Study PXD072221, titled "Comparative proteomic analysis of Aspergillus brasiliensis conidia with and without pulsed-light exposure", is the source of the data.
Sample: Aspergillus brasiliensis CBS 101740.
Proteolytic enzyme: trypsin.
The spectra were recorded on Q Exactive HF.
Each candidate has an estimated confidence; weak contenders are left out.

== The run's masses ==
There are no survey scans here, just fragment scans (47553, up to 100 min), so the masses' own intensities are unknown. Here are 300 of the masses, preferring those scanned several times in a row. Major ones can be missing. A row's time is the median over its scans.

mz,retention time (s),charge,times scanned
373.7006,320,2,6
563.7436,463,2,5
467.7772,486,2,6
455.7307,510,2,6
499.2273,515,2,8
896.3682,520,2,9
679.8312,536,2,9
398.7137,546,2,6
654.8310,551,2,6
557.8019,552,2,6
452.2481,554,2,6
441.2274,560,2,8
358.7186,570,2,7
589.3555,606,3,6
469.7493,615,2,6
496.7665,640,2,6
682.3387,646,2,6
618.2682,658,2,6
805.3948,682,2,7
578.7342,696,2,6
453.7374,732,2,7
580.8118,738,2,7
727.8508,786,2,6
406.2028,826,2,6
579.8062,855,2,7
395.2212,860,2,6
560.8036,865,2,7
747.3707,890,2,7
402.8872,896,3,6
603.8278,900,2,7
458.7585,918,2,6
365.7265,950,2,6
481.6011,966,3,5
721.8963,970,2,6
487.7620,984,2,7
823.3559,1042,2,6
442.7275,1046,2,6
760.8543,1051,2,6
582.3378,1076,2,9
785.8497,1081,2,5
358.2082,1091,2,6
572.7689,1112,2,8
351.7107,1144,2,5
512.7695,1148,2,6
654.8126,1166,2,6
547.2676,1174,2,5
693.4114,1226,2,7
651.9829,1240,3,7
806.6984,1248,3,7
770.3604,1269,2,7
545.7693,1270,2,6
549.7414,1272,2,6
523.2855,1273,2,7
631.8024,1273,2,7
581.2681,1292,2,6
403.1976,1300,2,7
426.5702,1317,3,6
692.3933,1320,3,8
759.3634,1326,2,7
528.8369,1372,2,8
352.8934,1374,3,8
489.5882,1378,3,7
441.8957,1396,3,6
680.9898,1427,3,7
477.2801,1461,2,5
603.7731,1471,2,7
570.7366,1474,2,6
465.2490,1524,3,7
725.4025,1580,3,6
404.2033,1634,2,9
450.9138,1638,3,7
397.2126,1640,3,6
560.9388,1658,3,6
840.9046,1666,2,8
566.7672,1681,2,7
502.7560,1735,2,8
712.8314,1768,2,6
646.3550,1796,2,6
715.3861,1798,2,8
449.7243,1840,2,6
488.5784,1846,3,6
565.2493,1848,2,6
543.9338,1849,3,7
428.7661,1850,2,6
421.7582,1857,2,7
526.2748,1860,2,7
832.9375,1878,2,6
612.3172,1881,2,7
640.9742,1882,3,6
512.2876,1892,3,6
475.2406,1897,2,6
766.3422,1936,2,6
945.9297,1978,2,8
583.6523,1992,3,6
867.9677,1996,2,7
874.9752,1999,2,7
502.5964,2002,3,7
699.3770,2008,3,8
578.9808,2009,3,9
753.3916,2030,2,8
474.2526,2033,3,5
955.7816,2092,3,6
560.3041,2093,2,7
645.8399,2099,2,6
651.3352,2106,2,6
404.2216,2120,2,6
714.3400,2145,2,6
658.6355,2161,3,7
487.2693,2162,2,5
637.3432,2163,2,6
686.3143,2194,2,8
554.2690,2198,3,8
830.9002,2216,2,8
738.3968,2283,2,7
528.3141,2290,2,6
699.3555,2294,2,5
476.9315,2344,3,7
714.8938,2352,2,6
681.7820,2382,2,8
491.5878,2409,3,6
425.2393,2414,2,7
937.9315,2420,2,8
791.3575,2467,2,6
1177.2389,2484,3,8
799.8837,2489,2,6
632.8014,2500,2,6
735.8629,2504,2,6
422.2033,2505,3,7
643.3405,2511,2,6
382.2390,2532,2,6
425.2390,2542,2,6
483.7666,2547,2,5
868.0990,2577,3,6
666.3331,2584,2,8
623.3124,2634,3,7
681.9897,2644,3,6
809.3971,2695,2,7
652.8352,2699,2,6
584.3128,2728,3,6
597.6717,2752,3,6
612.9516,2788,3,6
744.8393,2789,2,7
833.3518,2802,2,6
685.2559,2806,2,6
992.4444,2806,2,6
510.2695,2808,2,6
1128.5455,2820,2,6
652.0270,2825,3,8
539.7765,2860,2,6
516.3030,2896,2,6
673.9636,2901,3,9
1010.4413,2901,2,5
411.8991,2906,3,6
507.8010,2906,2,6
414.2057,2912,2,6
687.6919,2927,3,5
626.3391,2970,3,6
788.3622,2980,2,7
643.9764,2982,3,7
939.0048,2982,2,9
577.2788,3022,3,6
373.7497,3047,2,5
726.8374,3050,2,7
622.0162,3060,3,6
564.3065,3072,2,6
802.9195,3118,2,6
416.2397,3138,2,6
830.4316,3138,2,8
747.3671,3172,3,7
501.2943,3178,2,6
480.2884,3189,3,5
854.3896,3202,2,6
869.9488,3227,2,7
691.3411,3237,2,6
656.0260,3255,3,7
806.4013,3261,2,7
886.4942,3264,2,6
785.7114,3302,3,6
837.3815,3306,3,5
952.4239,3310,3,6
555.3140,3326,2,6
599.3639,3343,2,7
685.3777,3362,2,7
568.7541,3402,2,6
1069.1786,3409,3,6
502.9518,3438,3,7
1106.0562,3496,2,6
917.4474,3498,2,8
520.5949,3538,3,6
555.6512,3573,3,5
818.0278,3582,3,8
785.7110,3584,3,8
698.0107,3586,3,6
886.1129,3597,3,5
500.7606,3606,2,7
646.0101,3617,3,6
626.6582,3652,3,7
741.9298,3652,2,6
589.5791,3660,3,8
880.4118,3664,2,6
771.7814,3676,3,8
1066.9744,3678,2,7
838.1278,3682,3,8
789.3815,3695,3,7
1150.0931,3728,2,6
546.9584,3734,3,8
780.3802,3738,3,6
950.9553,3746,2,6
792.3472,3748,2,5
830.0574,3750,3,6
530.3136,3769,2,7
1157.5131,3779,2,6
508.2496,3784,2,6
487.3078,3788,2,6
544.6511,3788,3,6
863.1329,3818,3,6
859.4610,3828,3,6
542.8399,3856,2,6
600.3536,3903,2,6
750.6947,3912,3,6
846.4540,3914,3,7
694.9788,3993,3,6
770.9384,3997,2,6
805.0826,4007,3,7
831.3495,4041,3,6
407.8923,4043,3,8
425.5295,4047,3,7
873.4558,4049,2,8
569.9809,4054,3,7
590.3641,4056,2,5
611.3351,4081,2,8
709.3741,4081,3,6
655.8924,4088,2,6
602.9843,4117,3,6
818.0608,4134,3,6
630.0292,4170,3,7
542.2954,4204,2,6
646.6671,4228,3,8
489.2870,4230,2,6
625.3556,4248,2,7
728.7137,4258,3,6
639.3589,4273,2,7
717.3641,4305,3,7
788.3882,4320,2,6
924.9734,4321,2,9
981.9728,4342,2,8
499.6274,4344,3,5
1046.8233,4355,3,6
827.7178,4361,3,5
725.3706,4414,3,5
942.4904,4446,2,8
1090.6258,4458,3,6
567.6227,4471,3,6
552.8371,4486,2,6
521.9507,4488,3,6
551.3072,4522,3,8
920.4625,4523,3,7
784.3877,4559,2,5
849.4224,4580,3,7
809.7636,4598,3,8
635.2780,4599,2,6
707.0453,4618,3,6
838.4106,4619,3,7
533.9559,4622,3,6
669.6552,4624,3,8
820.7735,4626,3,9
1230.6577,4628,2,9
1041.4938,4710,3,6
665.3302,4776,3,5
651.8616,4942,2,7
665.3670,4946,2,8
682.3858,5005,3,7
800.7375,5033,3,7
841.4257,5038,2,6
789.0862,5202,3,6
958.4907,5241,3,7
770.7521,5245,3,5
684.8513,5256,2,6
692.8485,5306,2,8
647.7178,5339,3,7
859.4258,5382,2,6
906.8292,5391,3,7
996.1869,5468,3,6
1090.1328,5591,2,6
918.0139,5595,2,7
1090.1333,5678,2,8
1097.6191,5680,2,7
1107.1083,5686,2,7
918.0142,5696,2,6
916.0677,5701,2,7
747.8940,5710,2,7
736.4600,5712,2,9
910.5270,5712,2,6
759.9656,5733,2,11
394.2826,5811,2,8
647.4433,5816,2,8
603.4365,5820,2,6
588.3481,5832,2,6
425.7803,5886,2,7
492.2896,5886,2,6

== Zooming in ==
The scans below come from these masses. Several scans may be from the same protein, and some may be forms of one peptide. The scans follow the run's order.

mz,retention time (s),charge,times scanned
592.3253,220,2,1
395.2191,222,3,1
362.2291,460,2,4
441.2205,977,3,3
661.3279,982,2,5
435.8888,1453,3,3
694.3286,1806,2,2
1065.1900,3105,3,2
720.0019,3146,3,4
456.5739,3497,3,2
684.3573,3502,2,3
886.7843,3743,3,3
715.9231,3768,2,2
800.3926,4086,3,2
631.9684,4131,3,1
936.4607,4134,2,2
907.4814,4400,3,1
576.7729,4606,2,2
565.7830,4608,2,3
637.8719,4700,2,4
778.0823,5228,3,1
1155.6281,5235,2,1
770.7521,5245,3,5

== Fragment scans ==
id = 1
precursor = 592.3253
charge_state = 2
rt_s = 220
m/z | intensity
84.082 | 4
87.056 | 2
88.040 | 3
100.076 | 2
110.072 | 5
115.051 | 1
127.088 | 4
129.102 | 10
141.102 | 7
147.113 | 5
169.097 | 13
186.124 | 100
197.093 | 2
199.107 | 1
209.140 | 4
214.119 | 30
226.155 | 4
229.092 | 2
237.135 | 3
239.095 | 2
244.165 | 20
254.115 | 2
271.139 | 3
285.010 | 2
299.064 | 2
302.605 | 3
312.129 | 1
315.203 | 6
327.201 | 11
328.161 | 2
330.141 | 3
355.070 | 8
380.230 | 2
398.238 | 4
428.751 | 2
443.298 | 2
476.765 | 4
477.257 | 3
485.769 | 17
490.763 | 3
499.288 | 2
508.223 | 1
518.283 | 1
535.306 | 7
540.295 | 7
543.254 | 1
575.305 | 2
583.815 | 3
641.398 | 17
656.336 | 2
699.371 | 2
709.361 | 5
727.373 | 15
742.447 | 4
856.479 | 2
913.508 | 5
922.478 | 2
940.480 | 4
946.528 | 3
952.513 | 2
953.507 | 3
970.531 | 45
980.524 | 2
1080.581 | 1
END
Assignment: NVGGNTPTKAPK
Estimated probability: 99%
Peak annotations:
y1	147.113
y2	244.165
y3	315.203
y4	443.298
y6	641.398
y7	742.447
y8	856.479
y8++	428.751
y9	913.508
y10	970.531
y10++	485.769
y11++	535.306
b2	214.119
b3	271.139
b4	328.161
b6	543.254
b10	940.480
y1-H2O	129.102
y2-H2O	226.155
y10-H2O	952.513
y10-NH3	953.507
y10-H2O++	476.765
y10-NH3++	477.257
b2-NH3	197.093
b3-NH3	254.115
b10-H2O	922.478
a1	87.056
a2	186.124
precursor-NH3++	583.815
internal GG	115.051
internal AP-CO	141.102
internal AP	169.097
internal TP	199.107
internal GGN	229.092
internal PTK	327.201
internal GGNT	330.141
internal PTKA	398.238
K-NH3 immonium	84.082

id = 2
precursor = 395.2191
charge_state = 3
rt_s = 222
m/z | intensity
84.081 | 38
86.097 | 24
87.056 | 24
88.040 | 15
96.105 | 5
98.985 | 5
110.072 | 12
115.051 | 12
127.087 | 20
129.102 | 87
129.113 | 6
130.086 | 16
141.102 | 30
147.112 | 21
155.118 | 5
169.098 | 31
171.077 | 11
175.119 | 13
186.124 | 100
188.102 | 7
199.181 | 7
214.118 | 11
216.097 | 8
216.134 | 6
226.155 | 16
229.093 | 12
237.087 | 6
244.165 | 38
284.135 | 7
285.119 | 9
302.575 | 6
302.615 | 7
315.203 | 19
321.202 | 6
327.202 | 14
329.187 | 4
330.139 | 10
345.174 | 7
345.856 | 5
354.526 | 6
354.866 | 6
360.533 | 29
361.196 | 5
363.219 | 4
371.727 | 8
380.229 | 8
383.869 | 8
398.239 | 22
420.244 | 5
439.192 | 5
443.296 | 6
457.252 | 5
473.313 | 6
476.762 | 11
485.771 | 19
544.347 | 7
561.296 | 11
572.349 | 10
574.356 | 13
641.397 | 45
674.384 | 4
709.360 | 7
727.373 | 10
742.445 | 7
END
Same neutral mass as scan 1, in a different charge state and at about the same time. Recurring here: scan 1's b2, y1, y2, y3, y4, y6, y7 and y10++.
Assignment: NVGGNTPTKAPK
Estimated probability: 99%
Peak annotations:
y1	147.112
y2	244.165
y3	315.203
y4	443.296
y5	544.347
y6	641.397
y6++	321.202
y7	742.445
y7++	371.727
y9++	457.252
y10++	485.771
b2	214.118
y1-H2O	129.102
y1-NH3	130.086
y2-H2O	226.155
y10-H2O++	476.762
a1	87.056
a2	186.124
internal GGN	229.093
internal PTK	327.202
internal GGNT	330.139
internal PTKA	398.239
K-NH3 immonium	84.081

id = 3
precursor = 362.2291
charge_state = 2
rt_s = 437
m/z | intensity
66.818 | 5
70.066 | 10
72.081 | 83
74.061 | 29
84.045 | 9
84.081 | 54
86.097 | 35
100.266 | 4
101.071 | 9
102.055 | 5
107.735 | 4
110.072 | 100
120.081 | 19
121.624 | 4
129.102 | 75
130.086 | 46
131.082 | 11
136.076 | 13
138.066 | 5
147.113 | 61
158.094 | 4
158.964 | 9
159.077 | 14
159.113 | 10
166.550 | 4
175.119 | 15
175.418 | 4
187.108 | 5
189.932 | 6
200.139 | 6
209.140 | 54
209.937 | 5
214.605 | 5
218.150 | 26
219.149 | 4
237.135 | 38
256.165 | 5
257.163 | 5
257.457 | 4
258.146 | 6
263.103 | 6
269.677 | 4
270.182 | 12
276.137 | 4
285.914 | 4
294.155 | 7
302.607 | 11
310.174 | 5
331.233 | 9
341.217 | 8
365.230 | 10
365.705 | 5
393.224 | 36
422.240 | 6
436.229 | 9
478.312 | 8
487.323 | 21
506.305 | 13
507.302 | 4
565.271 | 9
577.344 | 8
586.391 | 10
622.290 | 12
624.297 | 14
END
Assignment: HVGVLAK
Estimated probability: 99%
Peak annotations:
y1	147.113
y2	218.150
y3	331.233
y5	487.323
y6	586.391
b2	237.135
b3	294.155
b4	393.224
b5	506.305
b6	577.344
y1-H2O	129.102
y1-NH3	130.086
y2-H2O	200.139
a2	209.140
a4	365.230
a5	478.312
internal VGV	256.165
internal GVL	270.182
internal GVLA	341.217
V immonium	72.081
K-NH3 immonium	84.081
L/I immonium	86.097
H immonium	110.072

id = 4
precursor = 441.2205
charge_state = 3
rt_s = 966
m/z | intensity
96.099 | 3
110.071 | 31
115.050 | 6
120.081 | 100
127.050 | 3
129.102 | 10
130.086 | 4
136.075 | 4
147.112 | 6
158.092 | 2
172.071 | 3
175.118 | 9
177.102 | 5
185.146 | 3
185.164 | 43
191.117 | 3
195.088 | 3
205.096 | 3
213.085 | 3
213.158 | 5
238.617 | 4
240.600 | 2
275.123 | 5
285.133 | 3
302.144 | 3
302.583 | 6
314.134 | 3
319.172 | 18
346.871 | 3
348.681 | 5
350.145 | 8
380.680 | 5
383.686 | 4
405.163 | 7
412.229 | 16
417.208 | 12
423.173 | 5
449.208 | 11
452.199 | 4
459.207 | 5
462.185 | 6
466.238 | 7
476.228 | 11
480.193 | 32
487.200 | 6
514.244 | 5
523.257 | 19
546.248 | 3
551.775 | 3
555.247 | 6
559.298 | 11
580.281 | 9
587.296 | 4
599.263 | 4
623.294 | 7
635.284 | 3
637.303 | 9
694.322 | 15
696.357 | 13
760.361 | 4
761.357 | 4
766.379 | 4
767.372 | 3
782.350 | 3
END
Assignment: VIPDHHFPGM(+15.99)R
Estimated probability: 99%
Peak annotations:
y1	175.118
y4	476.228
y4++	238.617
y5	623.294
y6	760.361
y6++	380.680
y7++	449.208
y9++	555.247
b2	213.158
y1-NH3	158.092
y4-CH4SO	412.229
y5-CH4SO	559.298
y6-CH4SO	696.357
y6-CH4SO++	348.681
y7-CH4SO++	417.208
y9-H2O++	546.248
a2	185.164
internal PD	213.085
internal HH	275.123
internal HF	285.133
internal PDH	350.145
internal PDHH	487.200
H immonium	110.071
F immonium	120.081
Further peaks fit a co-eluting peptide: HGGGGGGFGGGGFGSR (3+, m/z 440.87): b2 195.088, y3 319.172, b6 423.173, y4 466.238, b7 480.193, y5 523.257, y6 580.281, y7 637.303, y8 694.322

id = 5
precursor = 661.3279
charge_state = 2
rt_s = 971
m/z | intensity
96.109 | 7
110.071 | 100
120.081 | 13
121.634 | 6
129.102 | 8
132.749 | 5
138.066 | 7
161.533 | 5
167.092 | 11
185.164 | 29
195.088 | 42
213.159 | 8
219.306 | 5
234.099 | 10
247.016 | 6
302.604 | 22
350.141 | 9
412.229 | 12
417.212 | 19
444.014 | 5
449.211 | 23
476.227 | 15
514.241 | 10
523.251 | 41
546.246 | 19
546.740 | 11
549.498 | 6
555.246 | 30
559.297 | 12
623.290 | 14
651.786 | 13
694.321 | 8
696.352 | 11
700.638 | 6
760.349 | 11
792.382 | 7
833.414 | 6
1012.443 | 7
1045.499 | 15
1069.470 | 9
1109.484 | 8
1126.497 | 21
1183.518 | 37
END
The same neutral mass as scan 4, at another charge and at about the same time. Shared peaks include that scan's b2, y4, y5, y6, y7++ and y9++.
Assignment: VIPDHHFPGM(+15.99)R
Estimated probability: 99%
Peak annotations:
y4	476.227
y5	623.290
y6	760.349
y7++	449.211
y8	1012.443
y9	1109.484
y9++	555.246
b2	213.159
y4-CH4SO	412.229
y5-CH4SO	559.297
y6-CH4SO	696.352
y7-CH4SO	833.414
y7-CH4SO++	417.212
y9-CH4SO++	523.251
y9-H2O++	546.246
y9-NH3++	546.740
a2	185.164
internal PDH	350.141
H immonium	110.071
F immonium	120.081
Further peaks fit a co-eluting peptide: HGGGGGGFGGGGFGSR (2+, m/z 660.80): b2 195.088, y8 694.321, y13 1069.470, y14 1126.497, y15 1183.518

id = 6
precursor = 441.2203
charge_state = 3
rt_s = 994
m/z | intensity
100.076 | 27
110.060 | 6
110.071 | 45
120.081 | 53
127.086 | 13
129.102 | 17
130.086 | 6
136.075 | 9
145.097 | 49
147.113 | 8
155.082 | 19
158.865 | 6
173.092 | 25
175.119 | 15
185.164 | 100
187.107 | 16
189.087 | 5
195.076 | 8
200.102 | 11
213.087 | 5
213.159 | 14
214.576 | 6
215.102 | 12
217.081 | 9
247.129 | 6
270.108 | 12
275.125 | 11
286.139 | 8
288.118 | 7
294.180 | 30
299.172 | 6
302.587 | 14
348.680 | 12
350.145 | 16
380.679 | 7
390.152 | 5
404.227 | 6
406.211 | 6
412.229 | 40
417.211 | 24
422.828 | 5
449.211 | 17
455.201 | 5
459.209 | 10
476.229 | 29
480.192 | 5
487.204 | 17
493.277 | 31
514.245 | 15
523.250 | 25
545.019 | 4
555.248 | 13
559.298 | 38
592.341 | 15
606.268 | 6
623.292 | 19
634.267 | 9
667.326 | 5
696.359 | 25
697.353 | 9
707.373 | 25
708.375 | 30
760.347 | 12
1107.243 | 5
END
The same precursor as scan 4 and at about the same time. Shared peaks include that scan's b2, y1, y4, y5, y6, y6++, y7++ and y9++.
Assignment: VIPDHHFPGM(+15.99)R
Estimated probability: 99%
Peak annotations:
y1	175.119
y4	476.229
y5	623.292
y6	760.347
y6++	380.679
y7++	449.211
y9++	555.248
b2	213.159
y4-CH4SO	412.229
y4-NH3	459.209
y5-CH4SO	559.298
y5-NH3	606.268
y6-CH4SO	696.359
y6-CH4SO++	348.680
y7-CH4SO++	417.211
y9-CH4SO++	523.250
a2	185.164
internal PDH	350.145
internal DHH	390.152
internal PDHH	487.204
internal PDHHF	634.267
H immonium	110.071
F immonium	120.081

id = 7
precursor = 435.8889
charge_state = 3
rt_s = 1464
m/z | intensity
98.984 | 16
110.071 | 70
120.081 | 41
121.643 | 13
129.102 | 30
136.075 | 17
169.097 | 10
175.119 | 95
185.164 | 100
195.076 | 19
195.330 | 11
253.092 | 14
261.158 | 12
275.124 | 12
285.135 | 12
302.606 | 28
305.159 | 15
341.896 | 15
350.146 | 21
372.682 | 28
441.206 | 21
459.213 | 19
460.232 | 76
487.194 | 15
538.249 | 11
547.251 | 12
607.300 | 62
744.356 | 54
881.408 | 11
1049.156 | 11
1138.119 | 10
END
Compared with scan 6, this peptide measures about 15.99 Da lighter. The peaks in common include scan 6's y1. Moved by the same mass, divided by the ion's charge: scan 6's y4 to 460.232, y5 to 607.300, y6 to 744.356, y6++ to 372.682, y7++ to 441.206.
Assignment: VIPDHHFPGMR
Estimated probability: 99%
Peak annotations:
y1	175.119
y4	460.232
y5	607.300
y6	744.356
y6++	372.682
y7	881.408
y7++	441.206
y9++	547.251
y9-H2O++	538.249
a2	185.164
internal DH	253.092
internal HH	275.124
internal HF	285.135
internal PDH	350.146
H immonium	110.071
F immonium	120.081

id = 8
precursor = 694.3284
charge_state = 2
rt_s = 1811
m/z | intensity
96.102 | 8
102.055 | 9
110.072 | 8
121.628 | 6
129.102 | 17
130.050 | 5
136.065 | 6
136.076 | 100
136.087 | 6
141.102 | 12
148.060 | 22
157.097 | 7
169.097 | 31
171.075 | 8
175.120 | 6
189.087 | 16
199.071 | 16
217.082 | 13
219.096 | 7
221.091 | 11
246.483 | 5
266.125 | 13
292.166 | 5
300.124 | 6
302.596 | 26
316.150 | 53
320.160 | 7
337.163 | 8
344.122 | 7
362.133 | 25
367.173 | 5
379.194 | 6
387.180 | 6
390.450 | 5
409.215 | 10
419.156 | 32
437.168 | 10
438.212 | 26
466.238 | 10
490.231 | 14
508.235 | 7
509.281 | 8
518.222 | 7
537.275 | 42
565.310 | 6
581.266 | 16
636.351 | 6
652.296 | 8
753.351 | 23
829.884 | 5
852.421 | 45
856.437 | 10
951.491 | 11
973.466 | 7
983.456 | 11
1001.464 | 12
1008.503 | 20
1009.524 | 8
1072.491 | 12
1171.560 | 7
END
Assignment: ESYGVVTAHGAPAE
Estimated probability: 99%
Peak annotations:
y1	148.060
y2	219.096
y3	316.150
y4	387.180
y6	581.266
y7	652.296
y8	753.351
y9	852.421
y10	951.491
y11	1008.503
y12	1171.560
b2	217.082
b4	437.168
b10	1001.464
b11	1072.491
y1-H2O	130.050
b2-H2O	199.071
b3-H2O	362.133
b4-H2O	419.156
b5-H2O	518.222
b10-H2O	983.456
a1	102.055
a2	189.087
a10	973.466
internal GV-CO	129.102
internal AP-CO	141.102
internal GV	157.097
internal AP	169.097
internal YG	221.091
internal AHG	266.125
internal YGV	320.160
internal AHGA	337.163
internal TAHG	367.173
internal VTAH	409.215
H immonium	110.072
Y immonium	136.076

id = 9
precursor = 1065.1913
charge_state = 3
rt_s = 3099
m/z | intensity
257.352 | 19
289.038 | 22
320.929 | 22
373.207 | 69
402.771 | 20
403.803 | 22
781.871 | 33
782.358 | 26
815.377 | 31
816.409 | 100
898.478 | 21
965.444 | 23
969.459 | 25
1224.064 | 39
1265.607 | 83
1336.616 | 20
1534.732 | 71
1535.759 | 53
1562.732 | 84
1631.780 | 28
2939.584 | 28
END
Assignment: GKVNYWPNRFDANPPTAPAQGGFATYPEK
Estimated probability: 60%
Peak annotations:
y3	373.207
y9	969.459
y12	1265.607
y13	1336.616
y15	1534.732
y16	1631.780
y16++	816.409
b13	1562.732
b13++	781.871

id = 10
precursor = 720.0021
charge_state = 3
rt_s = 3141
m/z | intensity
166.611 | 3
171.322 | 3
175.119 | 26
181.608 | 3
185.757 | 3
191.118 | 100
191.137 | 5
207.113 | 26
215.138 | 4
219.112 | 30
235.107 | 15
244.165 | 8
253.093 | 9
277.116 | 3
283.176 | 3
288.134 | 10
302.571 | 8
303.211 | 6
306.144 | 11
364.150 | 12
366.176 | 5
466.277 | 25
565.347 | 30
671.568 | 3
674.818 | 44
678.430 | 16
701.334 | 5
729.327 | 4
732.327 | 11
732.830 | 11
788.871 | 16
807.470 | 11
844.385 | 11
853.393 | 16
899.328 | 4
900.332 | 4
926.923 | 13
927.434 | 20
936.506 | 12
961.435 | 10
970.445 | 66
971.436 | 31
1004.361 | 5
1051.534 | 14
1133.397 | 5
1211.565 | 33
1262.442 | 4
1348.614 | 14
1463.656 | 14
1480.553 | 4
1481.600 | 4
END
Assignment: AFSFELDHC(+57.02)DEEIVYKR
Estimated probability: 99%
Peak annotations:
y1	175.119
y2	303.211
y3	466.277
y4	565.347
y4++	283.176
y5	678.430
y6	807.470
y7	936.506
y8	1051.534
y9	1211.565
y10	1348.614
y10++	674.818
y11	1463.656
y11++	732.327
y12++	788.871
y13++	853.393
y14++	926.923
y15++	970.445
b2	219.112
b3	306.144
b12	1480.553
y13-H2O++	844.385
y15-H2O++	961.435
b3-H2O	288.134
a2	191.118
internal FS-CO	207.113
internal FS	235.107
internal DH	253.093
internal FE	277.116
internal SFE	364.150
internal LDH	366.176
y11++ M+1	732.830

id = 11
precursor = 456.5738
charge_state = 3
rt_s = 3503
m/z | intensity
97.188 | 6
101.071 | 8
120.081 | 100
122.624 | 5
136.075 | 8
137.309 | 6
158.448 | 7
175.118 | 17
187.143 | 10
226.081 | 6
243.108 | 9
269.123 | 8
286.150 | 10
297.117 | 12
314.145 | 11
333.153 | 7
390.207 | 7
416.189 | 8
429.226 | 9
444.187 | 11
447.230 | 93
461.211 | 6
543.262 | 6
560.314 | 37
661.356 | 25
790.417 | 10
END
Assignment: QNAFVFTIGSQR
Estimated probability: 99%
Peak annotations:
y1	175.118
y3	390.207
y4	447.230
y5	560.314
y6	661.356
b2	243.108
b3	314.145
b4	461.211
y7-H2O	790.417
b2-NH3	226.081
b3-NH3	297.117
b4-NH3	444.187
a1	101.071
a3	286.150
internal NAF	333.153
F immonium	120.081

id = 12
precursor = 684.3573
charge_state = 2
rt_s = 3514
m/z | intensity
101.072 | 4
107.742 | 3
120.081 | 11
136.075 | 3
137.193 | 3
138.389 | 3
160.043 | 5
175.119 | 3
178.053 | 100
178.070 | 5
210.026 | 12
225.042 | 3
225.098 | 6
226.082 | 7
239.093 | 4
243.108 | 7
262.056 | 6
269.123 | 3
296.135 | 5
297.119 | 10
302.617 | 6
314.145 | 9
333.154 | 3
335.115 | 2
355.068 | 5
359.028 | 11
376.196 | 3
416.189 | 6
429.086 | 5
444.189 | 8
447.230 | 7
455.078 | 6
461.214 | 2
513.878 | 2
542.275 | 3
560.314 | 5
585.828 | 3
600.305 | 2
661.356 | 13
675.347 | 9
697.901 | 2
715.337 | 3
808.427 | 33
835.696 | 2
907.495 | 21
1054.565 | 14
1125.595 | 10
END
Same neutral mass as scan 11, at another charge and at about the same time. Recurring here: scan 11's b2, b3, b4, y1, y4, y5 and y6.
Assignment: QNAFVFTIGSQR
Estimated probability: 99%
Peak annotations:
y1	175.119
y4	447.230
y5	560.314
y6	661.356
y7	808.427
y8	907.495
y9	1054.565
y10	1125.595
b2	243.108
b3	314.145
b4	461.214
b2-H2O	225.098
b2-NH3	226.082
b3-H2O	296.135
b3-NH3	297.119
b4-NH3	444.189
b5-H2O	542.275
a1	101.072
precursor-H2O++	675.347
internal NAF	333.154
F immonium	120.081

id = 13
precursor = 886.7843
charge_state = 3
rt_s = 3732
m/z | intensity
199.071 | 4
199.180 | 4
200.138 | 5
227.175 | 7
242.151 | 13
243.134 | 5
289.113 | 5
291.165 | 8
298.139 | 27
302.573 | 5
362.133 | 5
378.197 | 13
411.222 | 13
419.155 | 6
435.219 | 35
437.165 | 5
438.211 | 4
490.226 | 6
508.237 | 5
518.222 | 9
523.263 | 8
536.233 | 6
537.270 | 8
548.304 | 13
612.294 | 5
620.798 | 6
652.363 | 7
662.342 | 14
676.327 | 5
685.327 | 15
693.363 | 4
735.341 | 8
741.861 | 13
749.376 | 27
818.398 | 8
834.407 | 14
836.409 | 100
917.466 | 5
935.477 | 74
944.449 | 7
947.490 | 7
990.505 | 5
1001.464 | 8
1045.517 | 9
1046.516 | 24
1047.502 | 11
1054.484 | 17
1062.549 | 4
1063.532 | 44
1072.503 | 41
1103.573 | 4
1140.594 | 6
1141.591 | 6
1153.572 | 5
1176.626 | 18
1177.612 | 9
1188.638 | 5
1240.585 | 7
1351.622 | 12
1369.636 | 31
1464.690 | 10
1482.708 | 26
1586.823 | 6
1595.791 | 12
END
Compared with scan 8, the neutral mass is about 1270.69 Da heavier. Shared peaks include that scan's b4, b10 and b11. Shifted by that mass: scan 8's y3 to 1586.823 (y16 here).
Assignment: ESYGVVTAHGAPAELLQVSSNIGSGSK
Estimated probability: 99%
Peak annotations:
y3	291.165
y4	378.197
y5	435.219
y6	548.304
y7	662.342
y8	749.376
y9	836.409
y10	935.477
y11	1063.532
y12	1176.626
y16	1586.823
b4	437.165
b5	536.233
b9	944.449
b10	1001.464
b11	1072.503
b13	1240.585
b13++	620.798
b14	1369.636
b14++	685.327
b15	1482.708
b15++	741.861
b16	1595.791
y9-H2O	818.398
y10-H2O	917.466
y11-H2O	1045.517
y11-NH3	1046.516
y11-H2O++	523.263
b2-H2O	199.071
b3-H2O	362.133
b4-H2O	419.155
b5-H2O	518.222
b11-H2O	1054.484
b14-H2O	1351.622
b15-H2O	1464.690
b21-NH3++	1047.502
a5	508.237
internal LL-CO	199.180
internal LL	227.175
internal LQ	242.151
internal EL	243.134
internal SSN	289.113
internal PAE	298.139
internal PAEL	411.222
internal PAELLQ	652.363

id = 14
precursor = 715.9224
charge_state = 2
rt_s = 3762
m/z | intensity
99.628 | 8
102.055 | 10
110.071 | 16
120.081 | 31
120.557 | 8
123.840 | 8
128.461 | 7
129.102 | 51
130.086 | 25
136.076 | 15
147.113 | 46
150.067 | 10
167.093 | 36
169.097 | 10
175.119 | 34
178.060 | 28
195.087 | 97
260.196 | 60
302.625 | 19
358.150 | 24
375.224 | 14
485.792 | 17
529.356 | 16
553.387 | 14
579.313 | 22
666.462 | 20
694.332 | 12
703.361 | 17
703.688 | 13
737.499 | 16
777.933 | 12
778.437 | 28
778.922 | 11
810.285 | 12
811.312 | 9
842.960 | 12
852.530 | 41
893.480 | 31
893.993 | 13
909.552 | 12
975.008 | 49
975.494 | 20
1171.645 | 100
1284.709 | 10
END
Assignment: RVAILIADGFDLK
Estimated probability: 99%
Peak annotations:
y1	147.113
y2	260.196
y3	375.224
y5	579.313
y6	694.332
b5	553.387
b6	666.462
b7	737.499
b8	852.530
b9	909.552
b11	1171.645
y1-H2O	129.102
y1-NH3	130.086
F immonium	120.081

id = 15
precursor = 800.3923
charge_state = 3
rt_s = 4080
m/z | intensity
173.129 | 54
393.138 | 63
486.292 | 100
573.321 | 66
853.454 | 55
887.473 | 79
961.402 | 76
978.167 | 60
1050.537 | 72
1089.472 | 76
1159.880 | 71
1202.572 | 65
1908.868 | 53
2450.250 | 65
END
Assignment: FSEHFNQAQLFYNSLSPIEK
Estimated probability: 90%
Peak annotations:
y4	486.292
y5	573.321
y8	887.473
y9	1050.537
b8	961.402
b9	1089.472
b10	1202.572

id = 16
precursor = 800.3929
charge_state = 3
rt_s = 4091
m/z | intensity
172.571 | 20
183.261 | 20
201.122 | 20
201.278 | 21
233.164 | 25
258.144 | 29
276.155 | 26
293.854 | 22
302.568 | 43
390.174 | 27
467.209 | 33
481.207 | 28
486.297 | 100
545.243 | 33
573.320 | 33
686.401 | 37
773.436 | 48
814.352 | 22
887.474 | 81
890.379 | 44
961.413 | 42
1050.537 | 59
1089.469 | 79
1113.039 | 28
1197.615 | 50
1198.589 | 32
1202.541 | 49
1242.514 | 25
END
Same precursor as scan 15 and at about the same time. The peaks in common include that scan's b8, b9, y4, y5, y8 and y9.
Assignment: FSEHFNQAQLFYNSLSPIEK
Estimated probability: 99%
Peak annotations:
y2	276.155
y4	486.297
y5	573.320
y6	686.401
y7	773.436
y8	887.474
y9	1050.537
y10	1197.615
b7	890.379
b8	961.413
b8++	481.207
b9	1089.469
b9++	545.243
b10	1202.541
y2-H2O	258.144
internal SL	201.122
internal FNQ	390.174

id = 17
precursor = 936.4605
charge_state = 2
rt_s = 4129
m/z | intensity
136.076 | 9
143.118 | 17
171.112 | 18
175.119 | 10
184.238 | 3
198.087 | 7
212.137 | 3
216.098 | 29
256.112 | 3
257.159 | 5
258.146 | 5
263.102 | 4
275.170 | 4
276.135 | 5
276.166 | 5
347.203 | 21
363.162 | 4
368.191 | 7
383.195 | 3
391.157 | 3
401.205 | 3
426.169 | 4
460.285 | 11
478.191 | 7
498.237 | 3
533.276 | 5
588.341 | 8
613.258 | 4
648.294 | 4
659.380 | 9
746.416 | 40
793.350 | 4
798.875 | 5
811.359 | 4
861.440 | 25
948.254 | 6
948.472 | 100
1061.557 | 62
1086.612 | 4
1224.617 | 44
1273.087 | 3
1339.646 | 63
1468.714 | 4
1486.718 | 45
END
Assignment: GLSQFDYLSDSAQIATR
Estimated probability: 99%
Peak annotations:
y1	175.119
y2	276.166
y3	347.203
y4	460.285
y5	588.341
y6	659.380
y7	746.416
y8	861.440
y9	948.472
y10	1061.557
y11	1224.617
y12	1339.646
y13	1486.718
b2	171.112
b3	258.146
b5	533.276
b6	648.294
b7	811.359
y13-H2O	1468.714
y14-H2O++	798.875
b4-H2O	368.191
b7-H2O	793.350
a2	143.118
internal SQ-H2O	198.087
internal SQ	216.098
internal FD	263.102
internal QF	276.135
internal QFD	391.157
internal SQFD	478.191
Y immonium	136.076

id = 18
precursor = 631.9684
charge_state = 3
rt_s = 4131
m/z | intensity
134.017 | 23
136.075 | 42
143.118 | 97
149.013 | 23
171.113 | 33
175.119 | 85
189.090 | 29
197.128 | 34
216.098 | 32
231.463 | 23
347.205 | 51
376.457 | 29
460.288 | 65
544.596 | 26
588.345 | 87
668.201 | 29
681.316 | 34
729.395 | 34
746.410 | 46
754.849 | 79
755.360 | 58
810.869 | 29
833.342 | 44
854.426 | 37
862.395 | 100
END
Compared with scan 17, the neutral mass is about 21.98 Da heavier. Recurring here: that scan's b2, y1, y3, y4, y5 and y7. Moved by the same mass: scan 17's b7 to 833.342.
Assignment: GLSQFDYLSDSAQIATR with a sodium ion in place of a proton (+21.982 Da) (unlocalised)
Estimated probability: 90%
Peak annotations:
y1	175.119
y3	347.205
y4	460.288
y5	588.345
y7	746.410
y12++	681.316
y13++	754.849
y15++	862.395
b2	171.113
b7	833.342
y7-NH3	729.395
a2	143.118
internal SQ	216.098
Y immonium	136.075

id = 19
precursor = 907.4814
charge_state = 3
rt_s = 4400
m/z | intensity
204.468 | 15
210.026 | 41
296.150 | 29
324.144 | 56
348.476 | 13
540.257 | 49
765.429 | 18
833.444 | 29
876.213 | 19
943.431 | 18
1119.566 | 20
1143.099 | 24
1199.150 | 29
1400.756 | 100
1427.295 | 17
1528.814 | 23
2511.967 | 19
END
Assignment: HWIAESFAHLKPIAGVNEAVDFIR
Estimated probability: 60%
Peak annotations:
y10	1119.566
y13	1400.756
y22++	1199.150
b2	324.144
b9++	540.257
a2	296.150

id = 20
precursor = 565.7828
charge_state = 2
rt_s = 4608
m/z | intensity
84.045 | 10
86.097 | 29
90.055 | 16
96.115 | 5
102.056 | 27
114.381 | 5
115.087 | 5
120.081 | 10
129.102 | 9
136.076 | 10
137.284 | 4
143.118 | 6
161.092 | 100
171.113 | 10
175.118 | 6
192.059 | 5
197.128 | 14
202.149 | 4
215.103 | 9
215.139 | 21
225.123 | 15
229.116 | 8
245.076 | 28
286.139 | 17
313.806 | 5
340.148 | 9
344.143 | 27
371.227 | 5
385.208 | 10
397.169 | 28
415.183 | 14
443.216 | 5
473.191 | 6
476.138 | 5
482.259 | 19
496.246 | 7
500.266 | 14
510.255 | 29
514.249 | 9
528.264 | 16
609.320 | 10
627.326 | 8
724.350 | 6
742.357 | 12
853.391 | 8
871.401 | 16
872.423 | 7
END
Assignment: ELDGLVDEVAA
Estimated probability: 99%
Peak annotations:
y1	90.055
y2	161.092
b4	415.183
b5	528.264
b6	627.326
b7	742.357
b8	871.401
b2-H2O	225.123
b3-H2O	340.148
b4-H2O	397.169
b5-H2O	510.255
b6-H2O	609.320
b7-H2O	724.350
b8-H2O	853.391
a1	102.056
a2	215.139
a5	500.266
internal GL-CO	143.118
internal GL	171.113
internal VD	215.103
internal LD	229.116
internal DE	245.076
internal LDG	286.139
internal VDE	344.143
internal DGLV	385.208
internal VDEV	443.216
E-H2O immonium	84.045
L/I immonium	86.097

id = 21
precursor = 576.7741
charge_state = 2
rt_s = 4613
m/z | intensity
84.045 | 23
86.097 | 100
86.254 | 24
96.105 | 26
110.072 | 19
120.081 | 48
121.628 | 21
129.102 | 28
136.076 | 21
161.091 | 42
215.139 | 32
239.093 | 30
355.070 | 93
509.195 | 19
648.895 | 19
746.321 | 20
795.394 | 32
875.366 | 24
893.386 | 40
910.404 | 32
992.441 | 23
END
Assignment: ELDGLVDEVAA with a sodium ion in place of a proton (+21.982 Da) (unlocalised)
Estimated probability: 40%
Peak annotations:
y2	161.091
y8	795.394
y9	910.404
b8	893.386
b9	992.441
b7-H2O	746.321
b8-H2O	875.366
a2	215.139
E-H2O immonium	84.045
L/I immonium	86.097

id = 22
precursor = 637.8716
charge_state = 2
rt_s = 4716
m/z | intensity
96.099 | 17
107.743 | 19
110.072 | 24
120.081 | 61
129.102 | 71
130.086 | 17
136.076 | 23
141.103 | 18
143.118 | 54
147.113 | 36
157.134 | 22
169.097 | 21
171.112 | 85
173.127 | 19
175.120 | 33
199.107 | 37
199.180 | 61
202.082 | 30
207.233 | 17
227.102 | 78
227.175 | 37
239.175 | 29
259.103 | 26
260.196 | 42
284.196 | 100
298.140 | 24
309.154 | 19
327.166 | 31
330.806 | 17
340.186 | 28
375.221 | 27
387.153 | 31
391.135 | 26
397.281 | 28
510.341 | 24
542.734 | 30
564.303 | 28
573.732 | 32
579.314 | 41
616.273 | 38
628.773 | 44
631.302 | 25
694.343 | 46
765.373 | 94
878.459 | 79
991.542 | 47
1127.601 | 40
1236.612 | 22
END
Compared with scan 14, this peptide measures about 156.10 Da lighter. Shared peaks include that scan's y1, y2, y3, y5 and y6. Moved by the same mass: that scan's b5 to 397.281 (b4 here).
Assignment: VAILIADGFDLK
Estimated probability: 99%
Peak annotations:
y1	147.113
y2	260.196
y3	375.221
y5	579.314
y6	694.343
y7	765.373
y8	878.459
y9	991.542
b2	171.112
b3	284.196
b4	397.281
y1-H2O	129.102
y1-NH3	130.086
a2	143.118
internal IL-CO	199.180
internal IL	227.175
F immonium	120.081
Further peaks fit a co-eluting peptide: SNGLAPELPEDLYHLIK (3+, m/z 637.01): b2 202.082, b3 259.103, y4 510.341, y9 1127.601, b12 1236.612

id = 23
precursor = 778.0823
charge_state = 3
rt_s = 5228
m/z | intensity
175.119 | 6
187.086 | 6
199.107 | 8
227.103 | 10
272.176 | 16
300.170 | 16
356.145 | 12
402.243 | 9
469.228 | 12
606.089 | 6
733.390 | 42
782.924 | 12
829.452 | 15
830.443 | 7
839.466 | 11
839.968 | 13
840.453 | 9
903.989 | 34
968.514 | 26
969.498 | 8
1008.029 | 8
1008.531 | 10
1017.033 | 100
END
Assignment: LWPEELVPIQYIGQLELNR with a sodium ion in place of a proton (+21.982 Da); the site is not settled
Estimated probability: 40%
Peak annotations:
y1	175.119
y3	402.243
y12++	733.390
y13++	782.924
y14++	839.466
y15++	903.989
y16++	968.514
y17++	1017.033
b2	300.170
y17-H2O++	1008.029
y17-NH3++	1008.531
a2	272.176
internal PE-CO	199.107
internal PE	227.103
internal PEE	356.145
internal PEEL	469.228
y14++ M+1	839.968

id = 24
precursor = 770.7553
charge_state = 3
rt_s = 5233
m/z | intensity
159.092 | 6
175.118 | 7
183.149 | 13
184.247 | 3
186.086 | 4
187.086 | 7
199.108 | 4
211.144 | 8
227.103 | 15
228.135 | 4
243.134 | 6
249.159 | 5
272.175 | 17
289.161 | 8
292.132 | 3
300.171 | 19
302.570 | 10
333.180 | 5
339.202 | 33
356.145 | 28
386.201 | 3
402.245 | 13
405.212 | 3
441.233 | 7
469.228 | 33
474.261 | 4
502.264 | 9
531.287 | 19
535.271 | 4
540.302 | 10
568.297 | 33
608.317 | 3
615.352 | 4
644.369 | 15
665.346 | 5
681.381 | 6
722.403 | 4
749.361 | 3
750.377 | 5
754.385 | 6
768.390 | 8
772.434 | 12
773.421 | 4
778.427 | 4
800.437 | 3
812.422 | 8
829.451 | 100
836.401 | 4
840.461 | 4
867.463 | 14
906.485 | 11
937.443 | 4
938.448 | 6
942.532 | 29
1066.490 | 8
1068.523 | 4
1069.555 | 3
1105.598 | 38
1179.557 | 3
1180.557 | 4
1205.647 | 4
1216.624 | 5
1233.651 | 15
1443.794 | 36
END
Assignment: LWPEELVPIQYIGQLELNR
Estimated probability: 99%
Peak annotations:
y1	175.118
y2	289.161
y3	402.245
y4	531.287
y5	644.369
y6	772.434
y7	829.451
y8	942.532
y9	1105.598
y10	1233.651
y12	1443.794
y12++	722.403
b2	300.171
b6	768.390
b7	867.463
b10	1205.647
y7-NH3	812.422
y10-NH3	1216.624
b6-H2O	750.377
a2	272.175
internal PI-CO	183.149
internal GQ	186.086
internal PE-CO	199.108
internal PI	211.144
internal PE	227.103
internal LN	228.135
internal EL	243.134
internal PIQ	339.202
internal PEE	356.145
internal IQY	405.212
internal PEEL	469.228
internal PIQY	502.264
internal PEELV	568.297
internal PIQYI	615.352
internal PEELVP	665.346
W immonium	159.092

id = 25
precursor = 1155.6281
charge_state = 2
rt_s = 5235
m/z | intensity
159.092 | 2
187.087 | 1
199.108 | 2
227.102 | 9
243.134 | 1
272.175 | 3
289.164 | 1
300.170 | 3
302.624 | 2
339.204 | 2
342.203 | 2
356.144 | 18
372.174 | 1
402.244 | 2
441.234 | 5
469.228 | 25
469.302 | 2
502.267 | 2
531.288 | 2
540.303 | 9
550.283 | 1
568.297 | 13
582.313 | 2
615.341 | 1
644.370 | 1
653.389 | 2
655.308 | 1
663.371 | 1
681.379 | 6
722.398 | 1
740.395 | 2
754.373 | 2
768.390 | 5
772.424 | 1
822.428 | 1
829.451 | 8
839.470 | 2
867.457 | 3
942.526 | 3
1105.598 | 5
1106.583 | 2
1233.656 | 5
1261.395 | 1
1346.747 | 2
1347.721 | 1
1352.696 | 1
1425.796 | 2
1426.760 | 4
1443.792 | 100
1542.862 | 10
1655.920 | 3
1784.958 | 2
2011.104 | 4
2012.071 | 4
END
The same neutral mass as scan 24, in a different charge state and at about the same time. Shared peaks include scan 24's y5, y6, y7, y8, y9, y10, y12 and y12++.
Assignment: LWPEELVPIQYIGQLELNR
Estimated probability: 99%
Peak annotations:
y2	289.164
y3	402.244
y4	531.288
y5	644.370
y6	772.424
y7	829.451
y8	942.526
y9	1105.598
y10	1233.656
y11	1346.747
y12	1443.792
y12++	722.398
y13	1542.862
y17	2011.104
b2	300.170
b5	655.308
b6	768.390
b7	867.457
y12-H2O	1425.796
y12-NH3	1426.760
a2	272.175
a6	740.395
a7	839.470
internal PE-CO	199.108
internal PE	227.102
internal EL	243.134
internal PIQ	339.204
internal ELV	342.203
internal PEE	356.144
internal EEL	372.174
internal PEEL	469.228
internal PIQY	502.267
internal PEELV	568.297
W immonium	159.092

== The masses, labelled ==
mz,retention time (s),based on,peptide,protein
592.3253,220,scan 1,NVGGNTPTKAPK,Catalase (A0A1L9UYS1)
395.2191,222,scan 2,NVGGNTPTKAPK,Catalase (A0A1L9UYS1)
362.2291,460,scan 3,HVGVLAK,Catalase (A0A1L9UYS1)
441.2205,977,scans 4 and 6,VIPDHHFPGM(+15.99)R,Catalase (A0A1L9UYS1)
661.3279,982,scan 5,VIPDHHFPGM(+15.99)R,Catalase (A0A1L9UYS1)
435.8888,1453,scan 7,VIPDHHFPGMR,Catalase (A0A1L9UYS1)
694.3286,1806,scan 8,ESYGVVTAHGAPAE,Catalase (A0A1L9UYS1)
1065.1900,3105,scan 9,GKVNYWPNRFDANPPTAPAQGGFATYPEK (uncertain),"Catalase (A0A1L9UYS1), if the peptide is right"
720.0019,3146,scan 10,AFSFELDHC(+57.02)DEEIVYKR,Catalase (A0A1L9UYS1)
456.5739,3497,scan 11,QNAFVFTIGSQR,Catalase (A0A1L9UYS1)
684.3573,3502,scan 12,QNAFVFTIGSQR,Catalase (A0A1L9UYS1)
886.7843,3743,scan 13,ESYGVVTAHGAPAELLQVSSNIGSGSK,Catalase (A0A1L9UYS1)
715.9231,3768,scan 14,RVAILIADGFDLK,Catalase (A0A1L9UYS1)
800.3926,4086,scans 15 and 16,FSEHFNQAQLFYNSLSPIEK,Catalase (A0A1L9UYS1)
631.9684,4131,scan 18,GLSQFDYLSDSAQIATR + a sodium ion in place of a proton (+21.982 Da) (site open),Catalase (A0A1L9UYS1)
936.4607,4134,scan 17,GLSQFDYLSDSAQIATR,Catalase (A0A1L9UYS1)
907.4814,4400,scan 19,HWIAESFAHLKPIAGVNEAVDFIR (uncertain),"Catalase (A0A1L9UYS1), if the peptide is right"
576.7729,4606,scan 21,ELDGLVDEVAA with a sodium ion in place of a proton (+21.982 Da) (unlocalised) (only a guess),"Catalase (A0A1L9UYS1), if the peptide is right"
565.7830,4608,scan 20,ELDGLVDEVAA,Catalase (A0A1L9UYS1)
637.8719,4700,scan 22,VAILIADGFDLK,Catalase (A0A1L9UYS1)
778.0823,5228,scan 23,LWPEELVPIQYIGQLELNR with a sodium ion in place of a proton (+21.982 Da); the site is not settled (only a guess),"Catalase (A0A1L9UYS1), if the peptide is right"
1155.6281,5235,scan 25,LWPEELVPIQYIGQLELNR,Catalase (A0A1L9UYS1)
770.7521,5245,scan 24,LWPEELVPIQYIGQLELNR,Catalase (A0A1L9UYS1)

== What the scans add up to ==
- Scans 1, 2, 3, 4, 5, 6, 7, 8, 10, 11, 12, 13, 14, 15, 16, 17, 18, 20, 22, 24 and 25: 13 peptides of Catalase (ASPBRDRAFT_35995, A0A1L9UYS1). These scans cover residues 310-328, 448-467, 473-489, 508-519, 528-557, 569-580, 591-601, 615-621, 668-694 and 713-723 of its 723 residues. Scans 9, 19, 21 and 23 may belong here too.